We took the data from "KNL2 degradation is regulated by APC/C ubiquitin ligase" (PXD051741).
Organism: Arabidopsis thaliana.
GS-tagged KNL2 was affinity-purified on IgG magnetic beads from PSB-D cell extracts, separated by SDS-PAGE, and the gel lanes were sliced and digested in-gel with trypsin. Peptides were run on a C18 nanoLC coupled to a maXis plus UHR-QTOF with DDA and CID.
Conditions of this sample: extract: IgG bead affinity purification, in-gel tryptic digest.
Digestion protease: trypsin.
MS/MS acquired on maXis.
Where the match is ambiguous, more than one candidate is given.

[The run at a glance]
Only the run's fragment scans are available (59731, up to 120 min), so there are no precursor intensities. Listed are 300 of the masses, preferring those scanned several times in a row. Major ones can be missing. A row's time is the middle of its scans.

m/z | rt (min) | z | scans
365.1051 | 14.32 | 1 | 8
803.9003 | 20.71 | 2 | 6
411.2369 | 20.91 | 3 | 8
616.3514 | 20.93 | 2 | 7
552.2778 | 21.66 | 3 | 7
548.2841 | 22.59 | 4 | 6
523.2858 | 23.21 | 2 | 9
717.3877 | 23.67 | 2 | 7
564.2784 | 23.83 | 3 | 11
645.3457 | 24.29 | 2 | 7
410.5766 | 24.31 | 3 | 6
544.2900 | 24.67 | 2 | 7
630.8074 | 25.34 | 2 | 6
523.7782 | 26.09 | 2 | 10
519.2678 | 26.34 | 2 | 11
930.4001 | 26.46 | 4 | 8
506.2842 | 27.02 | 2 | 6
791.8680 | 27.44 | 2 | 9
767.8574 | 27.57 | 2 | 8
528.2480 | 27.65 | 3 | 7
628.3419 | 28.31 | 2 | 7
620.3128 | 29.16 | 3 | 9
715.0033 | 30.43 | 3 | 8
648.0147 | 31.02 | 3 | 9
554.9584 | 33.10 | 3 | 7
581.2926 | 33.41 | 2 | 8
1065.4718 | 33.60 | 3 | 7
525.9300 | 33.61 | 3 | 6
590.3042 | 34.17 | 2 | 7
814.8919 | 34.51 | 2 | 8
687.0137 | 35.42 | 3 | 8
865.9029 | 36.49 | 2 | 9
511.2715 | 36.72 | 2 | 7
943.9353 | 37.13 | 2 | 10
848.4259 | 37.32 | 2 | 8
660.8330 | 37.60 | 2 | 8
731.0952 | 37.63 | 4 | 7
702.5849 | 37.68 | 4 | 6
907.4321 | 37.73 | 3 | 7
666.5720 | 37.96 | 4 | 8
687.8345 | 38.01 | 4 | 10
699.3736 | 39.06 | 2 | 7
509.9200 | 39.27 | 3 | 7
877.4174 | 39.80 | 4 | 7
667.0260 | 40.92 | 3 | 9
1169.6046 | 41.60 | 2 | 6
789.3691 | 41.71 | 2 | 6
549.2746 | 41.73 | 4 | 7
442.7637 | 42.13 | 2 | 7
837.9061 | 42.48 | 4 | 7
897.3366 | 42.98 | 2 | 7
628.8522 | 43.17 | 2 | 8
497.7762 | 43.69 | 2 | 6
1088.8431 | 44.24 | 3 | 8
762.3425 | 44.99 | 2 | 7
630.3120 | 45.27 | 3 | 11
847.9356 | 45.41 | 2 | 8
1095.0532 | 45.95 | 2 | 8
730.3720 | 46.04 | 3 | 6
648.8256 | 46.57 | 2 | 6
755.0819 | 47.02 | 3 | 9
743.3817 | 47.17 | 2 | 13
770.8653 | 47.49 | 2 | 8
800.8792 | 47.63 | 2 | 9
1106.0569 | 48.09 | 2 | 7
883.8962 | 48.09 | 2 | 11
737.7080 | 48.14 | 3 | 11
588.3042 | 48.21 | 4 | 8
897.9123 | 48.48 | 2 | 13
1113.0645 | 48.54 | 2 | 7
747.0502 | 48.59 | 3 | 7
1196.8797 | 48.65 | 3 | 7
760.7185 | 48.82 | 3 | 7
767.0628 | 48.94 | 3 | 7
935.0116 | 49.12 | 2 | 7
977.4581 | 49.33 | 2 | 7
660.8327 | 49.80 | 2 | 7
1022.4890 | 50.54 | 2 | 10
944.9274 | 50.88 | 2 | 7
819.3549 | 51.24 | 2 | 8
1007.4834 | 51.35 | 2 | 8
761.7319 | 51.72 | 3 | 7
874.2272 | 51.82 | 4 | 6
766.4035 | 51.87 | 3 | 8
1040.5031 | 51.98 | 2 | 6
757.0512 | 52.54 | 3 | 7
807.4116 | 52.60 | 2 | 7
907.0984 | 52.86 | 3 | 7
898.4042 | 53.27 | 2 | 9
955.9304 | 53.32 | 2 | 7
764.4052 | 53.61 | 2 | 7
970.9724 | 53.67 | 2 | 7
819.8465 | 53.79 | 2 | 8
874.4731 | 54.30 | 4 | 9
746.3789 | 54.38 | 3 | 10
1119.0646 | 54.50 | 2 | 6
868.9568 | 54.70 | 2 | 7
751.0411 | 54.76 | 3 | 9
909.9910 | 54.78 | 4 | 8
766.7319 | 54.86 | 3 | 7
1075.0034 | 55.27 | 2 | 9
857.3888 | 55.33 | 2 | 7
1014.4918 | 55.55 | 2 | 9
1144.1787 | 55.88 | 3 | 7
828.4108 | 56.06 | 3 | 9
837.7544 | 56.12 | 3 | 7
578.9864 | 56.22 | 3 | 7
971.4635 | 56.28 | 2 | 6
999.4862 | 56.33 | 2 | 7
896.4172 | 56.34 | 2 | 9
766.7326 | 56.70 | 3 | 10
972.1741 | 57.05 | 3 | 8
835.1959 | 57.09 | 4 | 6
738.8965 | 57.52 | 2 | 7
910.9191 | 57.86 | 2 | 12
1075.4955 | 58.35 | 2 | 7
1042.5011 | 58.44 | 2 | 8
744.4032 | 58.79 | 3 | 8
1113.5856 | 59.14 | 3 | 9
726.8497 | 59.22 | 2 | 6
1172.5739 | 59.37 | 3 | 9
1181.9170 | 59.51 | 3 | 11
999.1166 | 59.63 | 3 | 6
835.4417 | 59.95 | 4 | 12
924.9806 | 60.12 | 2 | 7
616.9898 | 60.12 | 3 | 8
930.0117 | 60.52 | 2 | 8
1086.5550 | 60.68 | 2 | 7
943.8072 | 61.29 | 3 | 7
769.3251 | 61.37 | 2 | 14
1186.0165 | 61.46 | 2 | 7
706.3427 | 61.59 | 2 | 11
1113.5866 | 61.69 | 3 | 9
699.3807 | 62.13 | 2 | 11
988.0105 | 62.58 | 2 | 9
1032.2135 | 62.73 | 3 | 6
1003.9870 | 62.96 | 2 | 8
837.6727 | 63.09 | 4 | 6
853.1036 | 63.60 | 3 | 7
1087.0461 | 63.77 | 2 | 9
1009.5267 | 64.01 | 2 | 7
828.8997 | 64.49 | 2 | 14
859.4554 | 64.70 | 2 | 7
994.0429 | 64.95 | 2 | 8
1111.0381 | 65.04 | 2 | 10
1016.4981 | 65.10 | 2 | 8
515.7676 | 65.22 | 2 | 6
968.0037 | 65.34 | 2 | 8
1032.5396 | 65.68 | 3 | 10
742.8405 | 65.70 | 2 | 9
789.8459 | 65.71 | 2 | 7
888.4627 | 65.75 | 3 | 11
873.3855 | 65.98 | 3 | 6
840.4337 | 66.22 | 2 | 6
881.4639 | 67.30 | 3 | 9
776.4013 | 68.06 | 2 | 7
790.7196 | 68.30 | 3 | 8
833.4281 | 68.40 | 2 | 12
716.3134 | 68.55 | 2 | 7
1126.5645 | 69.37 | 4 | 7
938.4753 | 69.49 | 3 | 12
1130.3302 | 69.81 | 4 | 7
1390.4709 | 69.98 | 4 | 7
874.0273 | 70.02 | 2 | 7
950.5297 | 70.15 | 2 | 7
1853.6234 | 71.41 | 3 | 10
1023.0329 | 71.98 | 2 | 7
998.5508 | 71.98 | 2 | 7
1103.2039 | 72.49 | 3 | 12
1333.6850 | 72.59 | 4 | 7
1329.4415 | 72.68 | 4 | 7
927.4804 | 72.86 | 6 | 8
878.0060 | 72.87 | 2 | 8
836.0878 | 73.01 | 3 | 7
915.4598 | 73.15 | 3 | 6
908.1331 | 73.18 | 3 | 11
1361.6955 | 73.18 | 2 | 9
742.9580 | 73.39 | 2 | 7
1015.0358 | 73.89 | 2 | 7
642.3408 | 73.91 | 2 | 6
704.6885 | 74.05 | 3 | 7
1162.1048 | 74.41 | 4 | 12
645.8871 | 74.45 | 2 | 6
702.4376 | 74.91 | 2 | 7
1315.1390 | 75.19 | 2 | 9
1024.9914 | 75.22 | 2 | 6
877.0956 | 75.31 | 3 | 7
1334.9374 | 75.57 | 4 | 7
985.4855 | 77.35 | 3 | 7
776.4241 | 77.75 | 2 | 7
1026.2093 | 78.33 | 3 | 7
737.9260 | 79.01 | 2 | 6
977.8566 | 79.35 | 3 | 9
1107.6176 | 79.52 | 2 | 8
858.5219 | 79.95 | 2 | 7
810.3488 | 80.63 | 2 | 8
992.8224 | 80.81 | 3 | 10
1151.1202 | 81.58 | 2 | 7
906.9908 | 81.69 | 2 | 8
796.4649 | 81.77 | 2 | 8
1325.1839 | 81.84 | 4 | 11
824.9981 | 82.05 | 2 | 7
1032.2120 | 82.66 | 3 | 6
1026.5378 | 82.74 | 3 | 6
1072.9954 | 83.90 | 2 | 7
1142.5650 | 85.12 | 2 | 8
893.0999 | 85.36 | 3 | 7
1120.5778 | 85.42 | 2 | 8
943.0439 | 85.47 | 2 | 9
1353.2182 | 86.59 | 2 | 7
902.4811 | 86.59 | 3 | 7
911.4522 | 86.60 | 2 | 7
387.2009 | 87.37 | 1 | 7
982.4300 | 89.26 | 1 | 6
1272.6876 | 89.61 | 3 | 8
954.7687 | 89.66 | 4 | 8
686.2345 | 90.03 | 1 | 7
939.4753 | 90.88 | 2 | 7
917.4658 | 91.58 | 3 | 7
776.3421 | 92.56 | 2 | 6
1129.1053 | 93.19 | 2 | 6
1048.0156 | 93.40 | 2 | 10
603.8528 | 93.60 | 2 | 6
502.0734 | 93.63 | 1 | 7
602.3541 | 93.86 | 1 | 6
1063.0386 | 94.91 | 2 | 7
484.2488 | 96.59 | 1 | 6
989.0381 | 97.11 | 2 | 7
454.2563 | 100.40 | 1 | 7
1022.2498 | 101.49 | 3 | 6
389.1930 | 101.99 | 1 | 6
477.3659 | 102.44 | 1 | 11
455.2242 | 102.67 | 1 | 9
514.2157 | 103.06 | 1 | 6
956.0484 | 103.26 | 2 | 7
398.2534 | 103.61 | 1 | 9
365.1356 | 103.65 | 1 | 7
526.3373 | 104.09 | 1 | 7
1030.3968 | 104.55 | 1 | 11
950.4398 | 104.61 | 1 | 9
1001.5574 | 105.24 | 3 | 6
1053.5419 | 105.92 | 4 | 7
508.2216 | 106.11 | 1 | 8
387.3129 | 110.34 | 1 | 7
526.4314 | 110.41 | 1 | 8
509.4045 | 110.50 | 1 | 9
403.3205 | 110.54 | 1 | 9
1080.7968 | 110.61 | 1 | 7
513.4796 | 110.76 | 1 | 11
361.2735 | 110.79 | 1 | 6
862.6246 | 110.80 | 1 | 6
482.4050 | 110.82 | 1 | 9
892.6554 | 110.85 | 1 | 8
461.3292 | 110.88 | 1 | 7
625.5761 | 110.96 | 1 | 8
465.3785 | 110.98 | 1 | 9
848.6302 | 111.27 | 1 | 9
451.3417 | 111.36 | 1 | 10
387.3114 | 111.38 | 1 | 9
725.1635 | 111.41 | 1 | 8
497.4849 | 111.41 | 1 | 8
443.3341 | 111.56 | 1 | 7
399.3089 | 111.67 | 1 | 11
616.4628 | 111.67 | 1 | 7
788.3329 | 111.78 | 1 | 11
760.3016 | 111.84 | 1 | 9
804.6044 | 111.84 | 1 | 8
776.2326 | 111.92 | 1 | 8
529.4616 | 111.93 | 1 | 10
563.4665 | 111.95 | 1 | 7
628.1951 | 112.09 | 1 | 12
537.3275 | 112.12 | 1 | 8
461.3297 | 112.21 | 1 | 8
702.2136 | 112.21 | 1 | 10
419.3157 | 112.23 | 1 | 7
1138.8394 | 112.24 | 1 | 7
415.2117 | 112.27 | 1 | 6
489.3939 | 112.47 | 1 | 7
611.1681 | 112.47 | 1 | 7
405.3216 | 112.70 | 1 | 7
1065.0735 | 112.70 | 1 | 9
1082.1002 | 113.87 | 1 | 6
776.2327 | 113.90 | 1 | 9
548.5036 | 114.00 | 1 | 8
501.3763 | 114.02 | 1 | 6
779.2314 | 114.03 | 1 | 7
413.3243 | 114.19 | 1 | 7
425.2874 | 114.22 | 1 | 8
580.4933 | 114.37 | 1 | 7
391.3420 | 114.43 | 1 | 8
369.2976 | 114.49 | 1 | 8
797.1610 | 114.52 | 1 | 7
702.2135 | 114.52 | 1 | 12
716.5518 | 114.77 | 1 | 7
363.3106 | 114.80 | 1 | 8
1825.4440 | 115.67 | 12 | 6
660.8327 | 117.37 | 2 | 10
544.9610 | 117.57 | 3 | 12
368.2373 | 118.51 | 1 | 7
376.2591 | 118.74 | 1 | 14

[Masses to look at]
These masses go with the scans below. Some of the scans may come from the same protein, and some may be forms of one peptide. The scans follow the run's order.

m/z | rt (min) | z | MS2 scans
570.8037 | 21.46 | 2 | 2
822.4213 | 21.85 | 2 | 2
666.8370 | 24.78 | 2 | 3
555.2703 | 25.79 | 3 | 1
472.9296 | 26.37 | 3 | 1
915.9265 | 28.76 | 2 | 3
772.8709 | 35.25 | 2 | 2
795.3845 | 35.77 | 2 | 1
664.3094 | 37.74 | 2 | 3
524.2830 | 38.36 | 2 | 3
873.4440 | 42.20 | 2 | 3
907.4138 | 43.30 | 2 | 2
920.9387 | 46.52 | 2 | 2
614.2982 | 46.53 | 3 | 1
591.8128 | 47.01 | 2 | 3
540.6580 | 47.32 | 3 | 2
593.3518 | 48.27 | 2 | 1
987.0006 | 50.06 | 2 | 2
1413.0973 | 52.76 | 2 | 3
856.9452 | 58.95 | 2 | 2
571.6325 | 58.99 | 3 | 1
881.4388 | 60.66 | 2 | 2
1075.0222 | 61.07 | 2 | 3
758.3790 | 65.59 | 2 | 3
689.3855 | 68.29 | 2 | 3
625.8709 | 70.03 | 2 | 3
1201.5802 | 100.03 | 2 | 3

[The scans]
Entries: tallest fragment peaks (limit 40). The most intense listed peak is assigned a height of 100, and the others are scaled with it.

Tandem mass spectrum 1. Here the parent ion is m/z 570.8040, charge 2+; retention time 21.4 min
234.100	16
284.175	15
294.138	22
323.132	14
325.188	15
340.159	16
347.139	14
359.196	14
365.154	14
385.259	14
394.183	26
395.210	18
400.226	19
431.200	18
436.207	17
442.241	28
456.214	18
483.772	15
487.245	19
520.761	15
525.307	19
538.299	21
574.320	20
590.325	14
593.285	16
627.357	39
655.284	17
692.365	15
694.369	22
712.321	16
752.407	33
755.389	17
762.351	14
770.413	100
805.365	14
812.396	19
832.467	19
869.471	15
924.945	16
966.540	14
Labelled peaks:
| m/z | ion |
|---|---|
| 284.18 | y2 +HK |
| 442.24 | y4 +AS |
| 869.47 | y8 |
| 966.54 | y9 +P |
| 483.77 | y9++ |
| 770.41 | b8 |
| 752.41 | b8-H2O |
| 525.31 | int(PVVTQ) |
Proposed peptide: SSPVVTQASHK
Confidence in the match: firm
Other possibilities: -
Source protein: Protein ESSENTIAL FOR POTEXVIRUS ACCUMULATION 1 (EXA1, Q9FMM3)

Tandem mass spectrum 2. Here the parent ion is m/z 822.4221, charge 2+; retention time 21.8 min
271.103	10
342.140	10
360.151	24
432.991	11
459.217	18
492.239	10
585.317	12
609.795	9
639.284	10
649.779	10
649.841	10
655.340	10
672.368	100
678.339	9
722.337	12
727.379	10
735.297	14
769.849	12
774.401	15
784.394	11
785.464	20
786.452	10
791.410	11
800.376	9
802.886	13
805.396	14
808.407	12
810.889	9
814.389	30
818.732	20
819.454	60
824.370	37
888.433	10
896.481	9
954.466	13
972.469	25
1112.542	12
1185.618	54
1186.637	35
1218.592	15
Labelled peaks:
| m/z | ion |
|---|---|
| 672.37 | y6 |
| 785.46 | y7 +L |
| 1185.62 | y11 |
| 360.15 | b4 |
| 459.22 | b5 +V |
| 972.47 | b10 |
| 655.34 | y6-NH3 |
| 896.48 | y8-NH3 |
| 271.10 | b3-H2O |
| 342.14 | b4-H2O |
| 954.47 | b10-H2O |
Proposed peptide: SNSAVGQSQLPAQQTK
Confidence in the match: good
Other possibilities: -
Source protein: non-specific serine/threonine protein kinase (AT9943_LOCUS21169, A0A7G2FDB0)

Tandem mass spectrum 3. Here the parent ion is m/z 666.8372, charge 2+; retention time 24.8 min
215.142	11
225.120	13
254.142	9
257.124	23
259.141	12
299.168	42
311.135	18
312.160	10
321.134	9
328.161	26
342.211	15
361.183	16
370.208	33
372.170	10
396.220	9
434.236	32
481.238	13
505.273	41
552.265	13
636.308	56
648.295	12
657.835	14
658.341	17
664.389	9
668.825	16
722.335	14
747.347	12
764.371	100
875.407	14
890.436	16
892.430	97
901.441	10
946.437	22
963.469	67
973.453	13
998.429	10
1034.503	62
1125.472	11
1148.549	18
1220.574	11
Labelled peaks:
| m/z | ion |
|---|---|
| 434.24 | y4 |
| 505.27 | y5 +A |
| 636.31 | y6 +M |
| 764.37 | y7 +Q |
| 892.43 | y8 +Q |
| 963.47 | y9 +A |
| 1034.50 | y10 +A |
| 1148.55 | y11 +N |
| 299.17 | b3 +IAN |
| 370.21 | b4 +A |
| 259.14 | y2-NH3 |
| 747.35 | y7-NH3 |
| 875.41 | y8-NH3 |
| 946.44 | y9-NH3 |
| 342.21 | a4 |
| 657.84 | parent-H2O++ |
| 257.12 | int(QQ) |
| 328.16 | int(AQQ) |
| 658.34 | parent-H2O++ iso1 |
Proposed peptide: IANAAQQMASATR
Confidence in the match: firm
Other possibilities: -
Source protein: Vacuolar protein sorting-associated protein 35B (VPS35B, F4I0P8)

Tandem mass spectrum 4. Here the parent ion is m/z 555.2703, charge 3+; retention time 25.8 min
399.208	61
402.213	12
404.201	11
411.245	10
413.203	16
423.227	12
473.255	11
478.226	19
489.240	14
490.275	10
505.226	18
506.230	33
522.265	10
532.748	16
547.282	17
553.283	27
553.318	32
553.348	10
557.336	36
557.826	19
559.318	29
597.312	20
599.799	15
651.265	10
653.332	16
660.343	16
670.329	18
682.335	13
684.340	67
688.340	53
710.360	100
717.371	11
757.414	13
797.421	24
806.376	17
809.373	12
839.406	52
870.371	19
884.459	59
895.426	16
Labelled peaks:
| m/z | ion |
|---|---|
| 490.28 | y4 |
| 653.33 | y5 +Y |
| 710.36 | y6 +G |
| 839.41 | y7 +E |
| 688.34 | b6 |
| 413.20 | b7++ +H |
| 506.23 | b9++ +EG |
| 402.21 | y3-NH3 |
| 473.26 | y4-NH3 |
| 670.33 | b6-H2O |
| 404.20 | b7-H2O++ |
| 660.34 | a6 |
Proposed peptide: FRPEASHEGYAPFR
Confidence in the match: good
Other possibilities: -
Source protein: Protein ESSENTIAL FOR POTEXVIRUS ACCUMULATION 1 (EXA1, Q9FMM3)

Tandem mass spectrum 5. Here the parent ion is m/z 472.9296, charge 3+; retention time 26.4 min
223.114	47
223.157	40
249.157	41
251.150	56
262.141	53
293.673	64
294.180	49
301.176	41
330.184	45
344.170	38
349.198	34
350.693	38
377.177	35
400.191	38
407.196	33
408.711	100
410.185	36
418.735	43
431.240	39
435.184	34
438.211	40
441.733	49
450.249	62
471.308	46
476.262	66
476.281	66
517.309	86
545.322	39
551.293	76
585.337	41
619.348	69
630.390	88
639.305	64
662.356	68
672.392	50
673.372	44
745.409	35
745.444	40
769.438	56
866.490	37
Labelled peaks:
| m/z | ion |
|---|---|
| 294.18 | y2 +FK |
| 672.39 | y5 +HQI |
| 769.44 | y6 +P |
| 866.49 | y7 +P |
| 251.15 | b2 +HL |
| 551.29 | b5 +SVN |
| 745.41 | b7 +PP |
| 441.73 | b8++ +H |
| 223.16 | a2 |
| 476.26 | int(PHQI) |
Proposed peptide: HLSVNPPHQIFK
Confidence in the match: firm
Other possibilities: -
Source protein: Protein ESSENTIAL FOR POTEXVIRUS ACCUMULATION 1 (EXA1, Q9FMM3)

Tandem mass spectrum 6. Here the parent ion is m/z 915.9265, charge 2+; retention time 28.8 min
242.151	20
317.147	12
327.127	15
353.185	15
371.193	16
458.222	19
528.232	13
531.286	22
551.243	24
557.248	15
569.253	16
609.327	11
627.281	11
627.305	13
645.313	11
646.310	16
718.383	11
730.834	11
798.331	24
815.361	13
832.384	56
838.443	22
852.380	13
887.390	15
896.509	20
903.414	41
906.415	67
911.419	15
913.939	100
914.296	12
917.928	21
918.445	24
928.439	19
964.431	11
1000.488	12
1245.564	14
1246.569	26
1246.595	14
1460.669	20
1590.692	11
Labelled peaks:
| m/z | ion |
|---|---|
| 531.29 | y5 |
| 646.31 | y6 +D |
| 832.38 | y8 +GE |
| 903.41 | y9 +A |
| 1245.56 | y13 |
| 1460.67 | y15 +SQ |
| 730.83 | y15++ |
| 242.15 | b2 +QL |
| 371.19 | b3 +E |
| 458.22 | b4 +S |
| 815.36 | b8 |
| 928.44 | b9 +I |
| 353.19 | b3-H2O |
| 569.25 | b5-NH3 |
| 798.33 | b8-NH3 |
| 911.42 | b9-NH3 |
Proposed peptide: QLESQGGDIAGEDSATPR
Confidence in the match: firm
Other possibilities: -
Source protein: Vacuolar protein sorting-associated protein 35B (VPS35B, F4I0P8)

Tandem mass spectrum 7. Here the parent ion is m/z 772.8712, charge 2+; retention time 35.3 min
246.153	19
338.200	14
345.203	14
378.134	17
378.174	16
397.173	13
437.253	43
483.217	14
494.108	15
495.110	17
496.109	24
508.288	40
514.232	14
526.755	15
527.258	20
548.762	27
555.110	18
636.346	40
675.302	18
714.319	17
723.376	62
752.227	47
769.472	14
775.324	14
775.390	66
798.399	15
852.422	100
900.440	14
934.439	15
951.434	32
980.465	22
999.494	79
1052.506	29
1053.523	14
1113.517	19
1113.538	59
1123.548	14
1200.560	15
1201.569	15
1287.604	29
Labelled peaks:
| m/z | ion |
|---|---|
| 437.25 | y3 +YVR |
| 508.29 | y4 +A |
| 636.35 | y5 +Q |
| 723.38 | y6 +S |
| 852.42 | y7 +E |
| 999.49 | y8 +F |
| 1113.54 | y9 +N |
| 1200.56 | y10 +S |
| 1287.60 | y11 +S |
| 548.76 | y9-NH3++ |
| 675.30 | b7-H2O |
| 1201.57 | y10 iso1 |
Proposed peptide: GLSSSNFESQAYVR
Confidence in the match: firm
Other possibilities: -
Source protein: hypothetical protein (AT9943_LOCUS15160, A0A7G2EYF9)

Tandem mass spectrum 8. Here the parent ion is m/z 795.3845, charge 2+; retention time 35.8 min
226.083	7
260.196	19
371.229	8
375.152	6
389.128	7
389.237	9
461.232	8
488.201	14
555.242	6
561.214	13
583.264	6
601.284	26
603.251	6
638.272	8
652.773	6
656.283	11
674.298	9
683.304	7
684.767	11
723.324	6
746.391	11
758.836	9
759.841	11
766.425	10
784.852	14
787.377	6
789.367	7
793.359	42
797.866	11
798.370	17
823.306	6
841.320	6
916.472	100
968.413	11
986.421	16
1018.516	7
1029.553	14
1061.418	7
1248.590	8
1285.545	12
Labelled peaks:
| m/z | ion |
|---|---|
| 461.23 | y4 |
| 916.47 | y9 |
| 1029.55 | y10 +L |
| 375.15 | b4 |
| 561.21 | b6 +AD |
| 674.30 | b7 +L |
| 656.28 | b7-H2O |
| 389.13 | int(SDAD) |
Proposed peptide: ATSDADLPSSALDQAK
Confidence in the match: good
Other possibilities: -
Source protein: Probable galacturonosyltransferase 3 (GAUT3, Q0WQD2)

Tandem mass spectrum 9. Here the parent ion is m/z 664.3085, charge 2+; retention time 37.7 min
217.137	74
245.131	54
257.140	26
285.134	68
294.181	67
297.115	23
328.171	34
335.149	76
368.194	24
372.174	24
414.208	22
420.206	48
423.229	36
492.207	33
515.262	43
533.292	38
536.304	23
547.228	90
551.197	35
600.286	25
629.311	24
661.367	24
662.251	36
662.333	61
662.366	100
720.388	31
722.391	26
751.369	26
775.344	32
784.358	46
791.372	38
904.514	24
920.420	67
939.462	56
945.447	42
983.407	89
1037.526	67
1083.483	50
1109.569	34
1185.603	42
Labelled peaks:
| m/z | ion |
|---|---|
| 420.21 | y4 |
| 533.29 | y5 +I |
| 662.33 | y6 +E |
| 791.37 | y7 +E |
| 920.42 | y8 +E |
| 1083.48 | y9 +Y |
| 245.13 | b2 +ML |
| 217.14 | a2 |
| 372.17 | int(EEI) |
| 551.20 | int(YEEE) |
Proposed peptide: MLYEEEIADSK
Confidence in the match: firm
Other possibilities: -
Source protein: Vacuolar protein sorting-associated protein 35B (VPS35B, F4I0P8)

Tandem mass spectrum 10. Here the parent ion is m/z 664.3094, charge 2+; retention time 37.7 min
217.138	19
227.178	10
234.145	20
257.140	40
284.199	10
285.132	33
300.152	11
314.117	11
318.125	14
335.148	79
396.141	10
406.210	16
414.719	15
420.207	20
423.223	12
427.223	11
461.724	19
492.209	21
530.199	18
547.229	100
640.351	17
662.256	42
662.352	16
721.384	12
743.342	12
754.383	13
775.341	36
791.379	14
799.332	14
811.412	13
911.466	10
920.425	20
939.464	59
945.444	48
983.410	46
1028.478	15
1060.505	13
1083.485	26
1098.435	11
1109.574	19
Same precursor as scan 9 and at about the same time. Shared peaks include scan 9's y4, y7, y8 and y9.
Labelled peaks:
| m/z | ion |
|---|---|
| 234.15 | y2 +SK |
| 420.21 | y4 +AD |
| 791.38 | y7 +EEI |
| 920.43 | y8 +E |
| 1083.49 | y9 +Y |
| 217.14 | a2 |
Proposed peptide: MLYEEEIADSK
Confidence in the match: good
Other possibilities: -
Source protein: Vacuolar protein sorting-associated protein 35B (VPS35B, F4I0P8)

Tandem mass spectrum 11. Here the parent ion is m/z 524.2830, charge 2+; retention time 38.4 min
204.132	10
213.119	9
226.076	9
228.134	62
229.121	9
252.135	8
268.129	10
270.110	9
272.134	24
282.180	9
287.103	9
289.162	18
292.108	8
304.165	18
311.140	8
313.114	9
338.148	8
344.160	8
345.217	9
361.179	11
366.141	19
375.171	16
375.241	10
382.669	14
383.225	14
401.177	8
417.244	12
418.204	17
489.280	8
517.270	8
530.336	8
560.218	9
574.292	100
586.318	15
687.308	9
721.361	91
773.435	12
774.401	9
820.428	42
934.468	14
Labelled peaks:
| m/z | ion |
|---|---|
| 289.16 | y2 +NR |
| 418.20 | y3 +E |
| 517.27 | y4 +V |
| 574.29 | y5 +G |
| 721.36 | y6 +F |
| 361.18 | y6++ |
| 820.43 | y7 +V |
| 934.47 | y8 +N |
| 228.13 | b2 +IN |
| 272.13 | y2-NH3 |
| 401.18 | y3-NH3 |
| 304.17 | int(VFG) |
Proposed peptide: INVFGVENR
Confidence in the match: firm
Other possibilities: -
Source protein: Vacuolar protein sorting-associated protein 35B (VPS35B, F4I0P8)

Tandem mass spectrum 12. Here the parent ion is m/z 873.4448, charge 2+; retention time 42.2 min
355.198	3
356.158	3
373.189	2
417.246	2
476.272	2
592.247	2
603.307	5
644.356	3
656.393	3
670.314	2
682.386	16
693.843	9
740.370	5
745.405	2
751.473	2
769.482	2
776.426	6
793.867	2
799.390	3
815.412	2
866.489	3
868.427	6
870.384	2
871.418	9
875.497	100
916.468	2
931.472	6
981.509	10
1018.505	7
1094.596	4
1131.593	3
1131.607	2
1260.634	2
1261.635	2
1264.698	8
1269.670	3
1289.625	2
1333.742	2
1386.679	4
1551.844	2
Labelled peaks:
| m/z | ion |
|---|---|
| 476.27 | y4 |
| 644.36 | y6 +PA |
| 745.41 | y7 +T |
| 931.47 | y9 +GE |
| 1018.51 | y10 +S |
| 1131.59 | y11 +L |
| 1260.63 | y12 +E |
| 815.41 | b8 |
| 1261.64 | y12 iso1 |
Proposed peptide: GEVSIELSGETPATEVK
Confidence in the match: good
Other possibilities: -
Source protein: Protein ESSENTIAL FOR POTEXVIRUS ACCUMULATION 1 (EXA1, Q9FMM3)

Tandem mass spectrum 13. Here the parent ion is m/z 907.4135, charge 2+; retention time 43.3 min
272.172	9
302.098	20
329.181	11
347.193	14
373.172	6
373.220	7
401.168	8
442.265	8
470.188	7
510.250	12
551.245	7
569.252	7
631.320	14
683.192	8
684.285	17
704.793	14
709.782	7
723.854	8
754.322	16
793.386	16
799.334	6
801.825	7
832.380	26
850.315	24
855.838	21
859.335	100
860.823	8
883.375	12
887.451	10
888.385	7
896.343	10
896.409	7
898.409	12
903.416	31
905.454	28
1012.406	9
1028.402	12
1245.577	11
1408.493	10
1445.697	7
Compared with scan 6, the neutral mass is about 17.03 Da lighter. Recurring here: that scan's y8, y9 and y13.
Labelled peaks:
| m/z | ion |
|---|---|
| 272.17 | y2 +PR |
| 373.22 | y3 +T |
| 832.38 | y8 |
| 903.42 | y9 +A |
| 1245.58 | y13 |
| 569.25 | b5 |
| 551.25 | b5-H2O |
| 898.41 | parent-H2O++ |
Proposed peptide: (pyro)-QLESQGGDIAGEDSATPR
Confidence in the match: good
Other possibilities: -
Source protein: Vacuolar protein sorting-associated protein 35B (VPS35B, F4I0P8)

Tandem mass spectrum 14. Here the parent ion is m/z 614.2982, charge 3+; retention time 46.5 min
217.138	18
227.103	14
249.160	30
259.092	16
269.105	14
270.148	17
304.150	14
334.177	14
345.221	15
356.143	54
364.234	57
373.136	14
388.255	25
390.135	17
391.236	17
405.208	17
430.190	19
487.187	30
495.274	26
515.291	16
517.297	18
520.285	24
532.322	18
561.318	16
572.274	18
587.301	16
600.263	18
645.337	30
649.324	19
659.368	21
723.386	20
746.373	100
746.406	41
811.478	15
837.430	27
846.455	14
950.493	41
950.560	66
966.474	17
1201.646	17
Labelled peaks:
| m/z | ion |
|---|---|
| 391.24 | y3 +MLK |
| 520.29 | y4 +E |
| 649.32 | y5 +E |
| 746.37 | y6 +P |
| 364.23 | b3 +LIH |
| 495.27 | b4 +M |
| 723.39 | b6 +LD |
| 837.43 | b7 +N |
| 966.47 | b8 +E |
| 356.14 | int(EEP) |
| 373.14 | int(NEE) |
| 390.14 | int(EEM) |
| 487.19 | int(PEEM) |
Proposed peptide: LIHMLDNEEPEEMLK
Confidence in the match: firm
Other possibilities: -
Source protein: Vacuolar protein sorting-associated protein 35B (VPS35B, F4I0P8)

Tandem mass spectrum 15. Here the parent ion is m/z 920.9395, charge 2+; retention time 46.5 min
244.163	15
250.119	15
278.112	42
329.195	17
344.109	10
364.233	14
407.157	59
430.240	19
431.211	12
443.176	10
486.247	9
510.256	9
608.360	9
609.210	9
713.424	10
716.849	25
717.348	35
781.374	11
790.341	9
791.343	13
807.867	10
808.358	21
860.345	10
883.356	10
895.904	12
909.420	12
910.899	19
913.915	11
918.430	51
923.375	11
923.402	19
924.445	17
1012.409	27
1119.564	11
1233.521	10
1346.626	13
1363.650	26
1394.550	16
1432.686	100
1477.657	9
Labelled peaks:
| m/z | ion |
|---|---|
| 1233.52 | y10 |
| 1346.63 | y11 +L |
| 1477.66 | y12 +M |
| 807.87 | y13++ +H |
| 364.23 | b3 +LIH |
| 608.36 | b5 +ML |
| 791.34 | b13++ |
Proposed peptide: LIHMLDNEEPEEMLK
Confidence in the match: good
Other possibilities: -
Source protein: Vacuolar protein sorting-associated protein 35B (VPS35B, F4I0P8)

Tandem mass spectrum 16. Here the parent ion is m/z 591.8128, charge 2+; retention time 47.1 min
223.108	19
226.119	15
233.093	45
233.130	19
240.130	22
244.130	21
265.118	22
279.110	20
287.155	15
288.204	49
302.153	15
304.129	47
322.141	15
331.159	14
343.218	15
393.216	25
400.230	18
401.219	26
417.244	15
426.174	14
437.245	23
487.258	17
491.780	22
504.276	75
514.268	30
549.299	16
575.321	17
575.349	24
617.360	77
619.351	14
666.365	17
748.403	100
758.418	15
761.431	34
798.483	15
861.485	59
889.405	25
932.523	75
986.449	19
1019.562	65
Labelled peaks:
| m/z | ion |
|---|---|
| 288.20 | y2 +LR |
| 417.24 | y3 +E |
| 504.28 | y4 +S |
| 617.36 | y5 +L |
| 748.40 | y6 +M |
| 861.49 | y7 +L |
| 932.52 | y8 +A |
| 1019.56 | y9 +S |
| 322.14 | b3 +YSA |
| 487.26 | y4-NH3 |
| 233.09 | b2-H2O |
| 304.13 | b3-H2O |
| 223.11 | a2 |
Proposed peptide: YSALMLSELR
Confidence in the match: firm
Other possibilities: -
Source protein: Vacuolar protein sorting-associated protein 35B (VPS35B, F4I0P8)

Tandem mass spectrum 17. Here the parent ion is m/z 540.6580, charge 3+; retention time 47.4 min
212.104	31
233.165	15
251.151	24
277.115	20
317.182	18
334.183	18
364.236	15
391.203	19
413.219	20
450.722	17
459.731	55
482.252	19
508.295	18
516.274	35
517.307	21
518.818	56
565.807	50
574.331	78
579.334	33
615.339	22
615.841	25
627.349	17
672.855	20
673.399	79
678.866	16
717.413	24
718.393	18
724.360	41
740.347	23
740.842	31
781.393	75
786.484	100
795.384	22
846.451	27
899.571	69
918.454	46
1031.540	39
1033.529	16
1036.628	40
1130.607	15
Labelled peaks:
| m/z | ion |
|---|---|
| 517.31 | y4 |
| 574.33 | y5 +G |
| 673.40 | y6 +V |
| 786.48 | y7 +I |
| 899.57 | y8 +L |
| 1036.63 | y9 +H |
| 518.82 | y9++ |
| 364.24 | int(IHL) |
Proposed peptide: AQVTAIHLIVGTLQR
Confidence in the match: good
Other possibilities: -
Source protein: Vacuolar protein sorting-associated protein 35B (VPS35B, F4I0P8)

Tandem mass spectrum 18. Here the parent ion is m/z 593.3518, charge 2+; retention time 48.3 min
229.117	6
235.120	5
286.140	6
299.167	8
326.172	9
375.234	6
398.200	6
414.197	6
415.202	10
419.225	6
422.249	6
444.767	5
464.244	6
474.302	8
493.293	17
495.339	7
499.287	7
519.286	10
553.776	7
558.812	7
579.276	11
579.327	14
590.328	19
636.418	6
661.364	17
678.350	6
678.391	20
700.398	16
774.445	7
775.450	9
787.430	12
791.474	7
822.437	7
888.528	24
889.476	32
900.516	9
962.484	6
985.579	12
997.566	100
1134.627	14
Labelled peaks:
| m/z | ion |
|---|---|
| 579.33 | y5 |
| 678.39 | y6 +V |
| 791.47 | y7 +L |
| 888.53 | y8 +P |
| 444.77 | y8++ |
| 985.58 | y9 +P |
| 493.29 | y9++ |
| 661.36 | y6-NH3 |
| 774.45 | y7-NH3 |
Proposed peptide: TVPPLVFSAVR
Confidence in the match: firm
Other possibilities: -
Source protein: Vacuolar protein sorting-associated protein 35B (VPS35B, F4I0P8)

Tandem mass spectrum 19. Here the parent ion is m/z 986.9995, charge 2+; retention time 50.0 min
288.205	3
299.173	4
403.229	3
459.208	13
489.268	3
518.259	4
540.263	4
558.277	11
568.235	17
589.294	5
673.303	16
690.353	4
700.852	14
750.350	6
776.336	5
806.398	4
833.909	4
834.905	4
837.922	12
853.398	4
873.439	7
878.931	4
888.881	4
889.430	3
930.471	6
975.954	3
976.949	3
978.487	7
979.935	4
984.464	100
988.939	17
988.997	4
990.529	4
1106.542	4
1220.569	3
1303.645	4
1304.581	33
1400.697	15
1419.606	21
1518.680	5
Labelled peaks:
| m/z | ion |
|---|---|
| 978.49 | y8 |
| 1106.54 | y9 +Q |
| 837.92 | y15++ |
| 873.44 | y16++ +A |
| 930.47 | y17++ +N |
| 299.17 | b3 +INA |
| 1303.65 | y11-NH3 |
Proposed peptide: INAPADATIQVENINDFK
Confidence in the match: good
Other possibilities: -
Source protein: Probable galacturonosyltransferase 3 (GAUT3, Q0WQD2)

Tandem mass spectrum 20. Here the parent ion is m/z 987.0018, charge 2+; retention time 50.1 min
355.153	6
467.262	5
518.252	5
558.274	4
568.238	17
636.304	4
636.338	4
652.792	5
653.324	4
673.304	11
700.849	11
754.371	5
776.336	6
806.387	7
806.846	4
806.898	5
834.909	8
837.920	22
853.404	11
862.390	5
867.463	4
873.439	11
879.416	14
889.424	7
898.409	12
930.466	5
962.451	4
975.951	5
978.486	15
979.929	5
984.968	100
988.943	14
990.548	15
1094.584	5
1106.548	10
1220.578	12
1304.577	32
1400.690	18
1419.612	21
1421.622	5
The same precursor as scan 19 and at about the same time. The peaks in common include that scan's y8, y9, y15++, y16++ and y17++.
Labelled peaks:
| m/z | ion |
|---|---|
| 636.34 | y5 |
| 879.42 | y7 +EN |
| 978.49 | y8 +V |
| 1106.55 | y9 +Q |
| 837.92 | y15++ |
| 873.44 | y16++ +A |
| 930.47 | y17++ +N |
| 467.26 | b5 |
| 653.32 | b7 +DA |
| 754.37 | b8 +T |
| 867.46 | b9 +I |
| 1094.58 | b11 +QV |
| 862.39 | y7-NH3 |
| 636.30 | b7-NH3 |
Proposed peptide: INAPADATIQVENINDFK
Confidence in the match: firm
Other possibilities: -
Source protein: Probable galacturonosyltransferase 3 (GAUT3, Q0WQD2)

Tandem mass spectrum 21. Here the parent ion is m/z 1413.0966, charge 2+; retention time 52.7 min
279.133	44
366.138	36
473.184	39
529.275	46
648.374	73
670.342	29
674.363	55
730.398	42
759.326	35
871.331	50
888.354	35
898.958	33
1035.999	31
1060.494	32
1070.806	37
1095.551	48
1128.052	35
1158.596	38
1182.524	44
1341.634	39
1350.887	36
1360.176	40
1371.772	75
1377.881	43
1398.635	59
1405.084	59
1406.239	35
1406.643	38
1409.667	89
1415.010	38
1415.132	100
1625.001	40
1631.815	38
Labelled peaks:
| m/z | ion |
|---|---|
| 674.36 | y6 |
| 1060.49 | y9 +QEE |
| 473.18 | b4 |
| 759.33 | b7 +TNA |
| 888.35 | b8 +E |
| 529.28 | y5-NH3 |
| 871.33 | b8-NH3 |
Proposed peptide: DLDETNAEELDEEDFQEEQNSVAR
Confidence in the match: tentative
Other possibilities: -
Source protein: Vacuolar protein sorting-associated protein 35B (VPS35B, F4I0P8), if the peptide is right

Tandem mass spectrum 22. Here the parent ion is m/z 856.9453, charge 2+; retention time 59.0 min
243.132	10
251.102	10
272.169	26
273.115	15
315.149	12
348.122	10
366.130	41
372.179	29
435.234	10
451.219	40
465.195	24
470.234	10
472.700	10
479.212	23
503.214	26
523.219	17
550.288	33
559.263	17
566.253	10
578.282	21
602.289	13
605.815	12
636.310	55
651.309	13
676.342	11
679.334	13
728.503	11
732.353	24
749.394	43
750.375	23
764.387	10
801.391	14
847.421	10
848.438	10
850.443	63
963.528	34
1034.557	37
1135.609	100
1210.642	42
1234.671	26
Labelled peaks:
| m/z | ion |
|---|---|
| 272.17 | y2 +PR |
| 435.23 | y3 +Y |
| 636.31 | y5 +SN |
| 749.39 | y6 +L |
| 850.44 | y7 +T |
| 963.53 | y8 +L |
| 1034.56 | y9 +A |
| 1135.61 | y10 +T |
| 1234.67 | y11 +V |
| 251.10 | b2 +YS |
| 366.13 | b3 +D |
| 479.21 | b4 +I |
| 578.28 | b5 +V |
| 679.33 | b6 +T |
| 750.38 | b7 +A |
| 348.12 | b3-H2O |
| 732.35 | b7-H2O |
| 451.22 | a4 |
| 550.29 | a5 |
| 848.44 | parent-NH3++ |
Proposed peptide: YSDIVTALTLSNYPR
Confidence in the match: firm
Other possibilities: -
Source protein: Vacuolar protein sorting-associated protein 35B (VPS35B, F4I0P8)

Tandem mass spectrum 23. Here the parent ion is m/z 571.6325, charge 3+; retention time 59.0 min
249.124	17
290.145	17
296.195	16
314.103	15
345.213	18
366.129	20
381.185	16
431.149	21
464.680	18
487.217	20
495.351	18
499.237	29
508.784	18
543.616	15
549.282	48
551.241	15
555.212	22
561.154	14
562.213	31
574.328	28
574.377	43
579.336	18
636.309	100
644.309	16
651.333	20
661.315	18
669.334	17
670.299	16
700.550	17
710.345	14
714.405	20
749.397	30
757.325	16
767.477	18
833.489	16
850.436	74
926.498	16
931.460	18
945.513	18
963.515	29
Same neutral mass as scan 22, at another charge and at about the same time. Shared peaks include scan 22's b3, y5, y6, y7 and y8.
Labelled peaks:
| m/z | ion |
|---|---|
| 549.28 | y4 |
| 636.31 | y5 +S |
| 749.40 | y6 +L |
| 850.44 | y7 +T |
| 963.52 | y8 +L |
| 366.13 | b3 +YSD |
| 945.51 | y8-H2O |
| 508.78 | y9-H2O++ |
| 661.32 | b6-H2O |
Proposed peptide: YSDIVTALTLSNYPR
Confidence in the match: good
Other possibilities: -
Source protein: Vacuolar protein sorting-associated protein 35B (VPS35B, F4I0P8)

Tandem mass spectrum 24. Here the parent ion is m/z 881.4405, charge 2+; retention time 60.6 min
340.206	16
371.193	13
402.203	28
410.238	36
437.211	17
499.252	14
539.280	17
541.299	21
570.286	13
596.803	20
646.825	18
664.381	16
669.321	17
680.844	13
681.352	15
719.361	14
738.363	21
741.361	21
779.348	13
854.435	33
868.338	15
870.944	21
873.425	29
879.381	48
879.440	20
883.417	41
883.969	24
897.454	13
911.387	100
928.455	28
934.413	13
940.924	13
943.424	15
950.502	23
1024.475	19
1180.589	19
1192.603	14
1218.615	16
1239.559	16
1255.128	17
Labelled peaks:
| m/z | ion |
|---|---|
| 879.44 | y7 |
| 883.42 | b9 |
Proposed peptide: IPSGEVWGGNPAKFM(ox)R
Confidence in the match: tentative
Other possibilities: -
Source protein: Gamma carbonic anhydrase 2, mitochondrial (GAMMACA2, Q9C6B3), if the peptide is right

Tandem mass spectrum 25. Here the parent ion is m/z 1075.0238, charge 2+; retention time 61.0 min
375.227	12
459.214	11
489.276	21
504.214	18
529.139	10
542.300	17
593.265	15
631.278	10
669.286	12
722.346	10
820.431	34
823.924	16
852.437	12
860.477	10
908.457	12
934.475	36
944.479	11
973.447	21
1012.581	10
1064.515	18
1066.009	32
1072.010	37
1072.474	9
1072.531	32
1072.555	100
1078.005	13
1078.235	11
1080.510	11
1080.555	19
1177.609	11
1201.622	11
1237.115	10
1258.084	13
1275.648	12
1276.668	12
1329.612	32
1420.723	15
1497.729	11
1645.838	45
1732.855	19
Labelled peaks:
| m/z | ion |
|---|---|
| 489.28 | y4 |
| 820.43 | y7 +PAY |
| 934.48 | y8 +N |
| 1275.65 | y11 +VLE |
| 1645.84 | y14 +PSW |
| 1732.86 | y15 +S |
| 504.21 | b5 |
| 973.45 | b9 |
| 1329.61 | b12 +LEN |
| 1497.73 | b14 +PA |
| 1066.01 | parent-H2O++ |
Proposed peptide: MGDLSPSWVLENPAYQVSR
Confidence in the match: good
Other possibilities: -
Source protein: Probable galacturonosyltransferase 3 (GAUT3, Q0WQD2)

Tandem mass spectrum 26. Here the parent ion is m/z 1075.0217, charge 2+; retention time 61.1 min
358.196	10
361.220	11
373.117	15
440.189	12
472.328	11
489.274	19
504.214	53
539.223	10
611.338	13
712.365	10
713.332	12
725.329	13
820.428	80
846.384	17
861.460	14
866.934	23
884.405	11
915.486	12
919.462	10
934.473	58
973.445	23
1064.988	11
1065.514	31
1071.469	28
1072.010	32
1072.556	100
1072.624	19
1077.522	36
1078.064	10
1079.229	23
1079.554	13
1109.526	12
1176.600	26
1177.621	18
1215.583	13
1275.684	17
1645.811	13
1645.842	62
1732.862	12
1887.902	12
Same precursor as scan 25 and at about the same time. Recurring here: scan 25's b5, b9, y4, y7, y8, y14 and y15.
Labelled peaks:
| m/z | ion |
|---|---|
| 361.22 | y3 +VSR |
| 489.27 | y4 +Q |
| 820.43 | y7 +PAY |
| 934.47 | y8 +N |
| 1176.60 | y10 +LE |
| 1275.68 | y11 +V |
| 1645.84 | y14 +PSW |
| 1732.86 | y15 +S |
| 866.93 | y15++ |
| 504.21 | b5 |
| 973.45 | b9 |
| 1215.58 | b11 +LE |
| 1887.90 | b17 |
| 712.37 | int(PSWVLE) |
Proposed peptide: MGDLSPSWVLENPAYQVSR
Confidence in the match: firm
Other possibilities: -
Source protein: Probable galacturonosyltransferase 3 (GAUT3, Q0WQD2)

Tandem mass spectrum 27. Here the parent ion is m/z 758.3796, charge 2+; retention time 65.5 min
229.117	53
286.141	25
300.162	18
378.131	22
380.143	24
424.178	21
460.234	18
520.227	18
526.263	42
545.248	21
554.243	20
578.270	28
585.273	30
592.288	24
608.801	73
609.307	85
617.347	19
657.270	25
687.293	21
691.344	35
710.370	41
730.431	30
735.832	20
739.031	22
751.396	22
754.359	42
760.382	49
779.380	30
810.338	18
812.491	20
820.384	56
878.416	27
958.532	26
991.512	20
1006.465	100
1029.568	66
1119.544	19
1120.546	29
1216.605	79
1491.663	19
Labelled peaks:
| m/z | ion |
|---|---|
| 578.27 | y5 |
| 691.34 | y6 +I |
| 820.38 | y7 +E |
| 1006.47 | y8 +W |
| 1119.54 | y9 +L |
| 1216.61 | y10 +P |
| 608.80 | y10++ |
| 229.12 | b2 +DL |
| 526.26 | int(PLWE) |
| 609.31 | y10++ iso1 |
Proposed peptide: DLAPLWEIDMQGK
Confidence in the match: firm
Other possibilities: -
Source protein: Probable galacturonosyltransferase 3 (GAUT3, Q0WQD2)

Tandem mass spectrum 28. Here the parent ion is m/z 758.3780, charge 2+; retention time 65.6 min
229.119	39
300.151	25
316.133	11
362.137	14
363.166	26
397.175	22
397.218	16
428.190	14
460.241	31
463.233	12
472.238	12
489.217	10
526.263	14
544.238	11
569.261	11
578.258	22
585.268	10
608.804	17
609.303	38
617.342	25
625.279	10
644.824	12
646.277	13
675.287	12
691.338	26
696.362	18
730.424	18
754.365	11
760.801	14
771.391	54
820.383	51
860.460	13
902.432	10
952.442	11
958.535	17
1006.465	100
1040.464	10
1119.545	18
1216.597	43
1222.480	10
The same precursor as scan 27 and at about the same time. Shared peaks include that scan's b2, y5, y6, y7, y8, y9, y10 and y10++.
Labelled peaks:
| m/z | ion |
|---|---|
| 463.23 | y4 |
| 578.26 | y5 +D |
| 691.34 | y6 +I |
| 820.38 | y7 +E |
| 1006.47 | y8 +W |
| 1119.55 | y9 +L |
| 1216.60 | y10 +P |
| 608.80 | y10++ |
| 229.12 | b2 +DL |
| 300.15 | b3 +A |
| 696.36 | b6 +PLW |
| 397.22 | int(PLW) |
| 526.26 | int(PLWE) |
| 544.24 | int(WEID) |
Proposed peptide: DLAPLWEIDMQGK
Confidence in the match: firm
Other possibilities: -
Source protein: Probable galacturonosyltransferase 3 (GAUT3, Q0WQD2)

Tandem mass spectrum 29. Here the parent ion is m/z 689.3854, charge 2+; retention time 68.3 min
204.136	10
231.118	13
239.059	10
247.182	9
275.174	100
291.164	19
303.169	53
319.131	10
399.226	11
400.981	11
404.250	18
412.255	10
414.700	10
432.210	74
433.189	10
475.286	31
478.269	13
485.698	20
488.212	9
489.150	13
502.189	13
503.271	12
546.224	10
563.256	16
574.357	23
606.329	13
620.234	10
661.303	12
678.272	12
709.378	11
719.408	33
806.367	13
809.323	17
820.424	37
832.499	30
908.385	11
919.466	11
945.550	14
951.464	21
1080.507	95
Labelled peaks:
| m/z | ion |
|---|---|
| 478.27 | y4 |
| 606.33 | y5 +Q |
| 719.41 | y6 +I |
| 832.50 | y7 +I |
| 231.12 | b2 +VM |
| 433.19 | b4 +AM |
Proposed peptide: VMAMLIIQSIMK
Confidence in the match: good
Other possibilities: -
Source protein: Vacuolar protein sorting-associated protein 35B (VPS35B, F4I0P8)

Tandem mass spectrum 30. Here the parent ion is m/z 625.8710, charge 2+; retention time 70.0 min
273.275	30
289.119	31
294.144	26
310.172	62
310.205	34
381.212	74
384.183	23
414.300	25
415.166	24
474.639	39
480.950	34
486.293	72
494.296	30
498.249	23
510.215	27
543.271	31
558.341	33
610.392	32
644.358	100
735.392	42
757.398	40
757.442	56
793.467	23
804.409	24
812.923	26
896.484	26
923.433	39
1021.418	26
Labelled peaks:
| m/z | ion |
|---|---|
| 486.29 | y4 |
| 644.36 | y6 +SA |
| 757.44 | y7 +L |
| 310.17 | b3 +(pyro)-QVV |
| 381.21 | b4 +A |
| 494.30 | b5 +L |
Proposed peptide: (pyro)-QVVALLSAPLEK
Confidence in the match: good
Other possibilities: -
Source protein: Vacuolar protein sorting-associated protein 35B (VPS35B, F4I0P8)

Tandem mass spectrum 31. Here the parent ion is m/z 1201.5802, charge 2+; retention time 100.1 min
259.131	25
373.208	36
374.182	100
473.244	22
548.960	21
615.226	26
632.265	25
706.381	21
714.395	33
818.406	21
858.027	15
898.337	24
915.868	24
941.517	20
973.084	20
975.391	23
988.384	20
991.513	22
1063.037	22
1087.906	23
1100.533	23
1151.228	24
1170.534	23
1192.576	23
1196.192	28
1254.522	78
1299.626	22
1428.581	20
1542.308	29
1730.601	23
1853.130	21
Labelled peaks: -
Proposed peptide: no confident match

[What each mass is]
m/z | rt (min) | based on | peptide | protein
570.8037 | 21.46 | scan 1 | SSPVVTQASHK | EXA1
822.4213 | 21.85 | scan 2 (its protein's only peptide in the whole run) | SNSAVGQSQLPAQQTK | non-specific serine/threonine protein kinase (A0A7G2FDB0) (rests on one peptide)
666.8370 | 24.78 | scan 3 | IANAAQQMASATR | VPS35B
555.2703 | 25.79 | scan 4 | FRPEASHEGYAPFR | EXA1
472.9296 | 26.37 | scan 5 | HLSVNPPHQIFK | EXA1
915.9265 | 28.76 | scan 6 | QLESQGGDIAGEDSATPR | VPS35B
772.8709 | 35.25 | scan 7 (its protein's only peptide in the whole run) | GLSSSNFESQAYVR | hypothetical protein (A0A7G2EYF9) (rests on one peptide)
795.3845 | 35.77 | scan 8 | ATSDADLPSSALDQAK | GAUT3
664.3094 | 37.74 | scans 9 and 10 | MLYEEEIADSK | VPS35B
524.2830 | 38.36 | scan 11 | INVFGVENR | VPS35B
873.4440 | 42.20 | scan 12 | GEVSIELSGETPATEVK | EXA1
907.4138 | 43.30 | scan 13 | (pyro)-QLESQGGDIAGEDSATPR | VPS35B
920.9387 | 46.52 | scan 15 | LIHMLDNEEPEEMLK | VPS35B
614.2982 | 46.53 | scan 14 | LIHMLDNEEPEEMLK | VPS35B
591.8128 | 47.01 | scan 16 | YSALMLSELR | VPS35B
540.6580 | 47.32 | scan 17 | AQVTAIHLIVGTLQR | VPS35B
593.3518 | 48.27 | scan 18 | TVPPLVFSAVR | VPS35B
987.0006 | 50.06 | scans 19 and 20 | INAPADATIQVENINDFK | GAUT3
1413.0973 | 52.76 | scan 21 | DLDETNAEELDEEDFQEEQNSVAR (uncertain) | VPS35B, if the peptide is right
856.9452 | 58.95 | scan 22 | YSDIVTALTLSNYPR | VPS35B
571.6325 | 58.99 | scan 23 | YSDIVTALTLSNYPR | VPS35B
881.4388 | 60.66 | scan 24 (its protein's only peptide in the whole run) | IPSGEVWGGNPAKFM(ox)R (uncertain) | GAMMACA2, if the peptide is right (rests on one peptide)
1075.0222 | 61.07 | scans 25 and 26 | MGDLSPSWVLENPAYQVSR | GAUT3
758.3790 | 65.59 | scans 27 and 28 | DLAPLWEIDMQGK | GAUT3
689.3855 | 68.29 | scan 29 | VMAMLIIQSIMK | VPS35B
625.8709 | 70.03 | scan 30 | (pyro)-QVVALLSAPLEK | VPS35B
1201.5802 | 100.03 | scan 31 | unknown | -

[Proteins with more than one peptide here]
- Scans 1, 4, 5 and 12: 4 peptides of Protein ESSENTIAL FOR POTEXVIRUS ACCUMULATION 1 (EXA1, Q9FMM3). These scans cover residues 16-27, 416-429, 1077-1093 and 1552-1562 of its 1714 residues.
- Scans 3, 6, 9, 10, 11, 13, 14, 15, 16, 17, 18, 22, 23, 29 and 30: 11 peptides of Vacuolar protein sorting-associated protein 35B (VPS35B, F4I0P8). These scans cover residues 43-52, 392-418, 430-441, 489-503, 523-533, 537-554, 605-639 and 694-706 of its 790 residues. Scan 21 may belong here too.
- Scans 8, 19, 20, 25, 26, 27 and 28: 4 peptides of Probable galacturonosyltransferase 3 (GAUT3, Q0WQD2). These scans cover residues 87-105, 261-276, 418-435 and 513-525 of its 680 residues.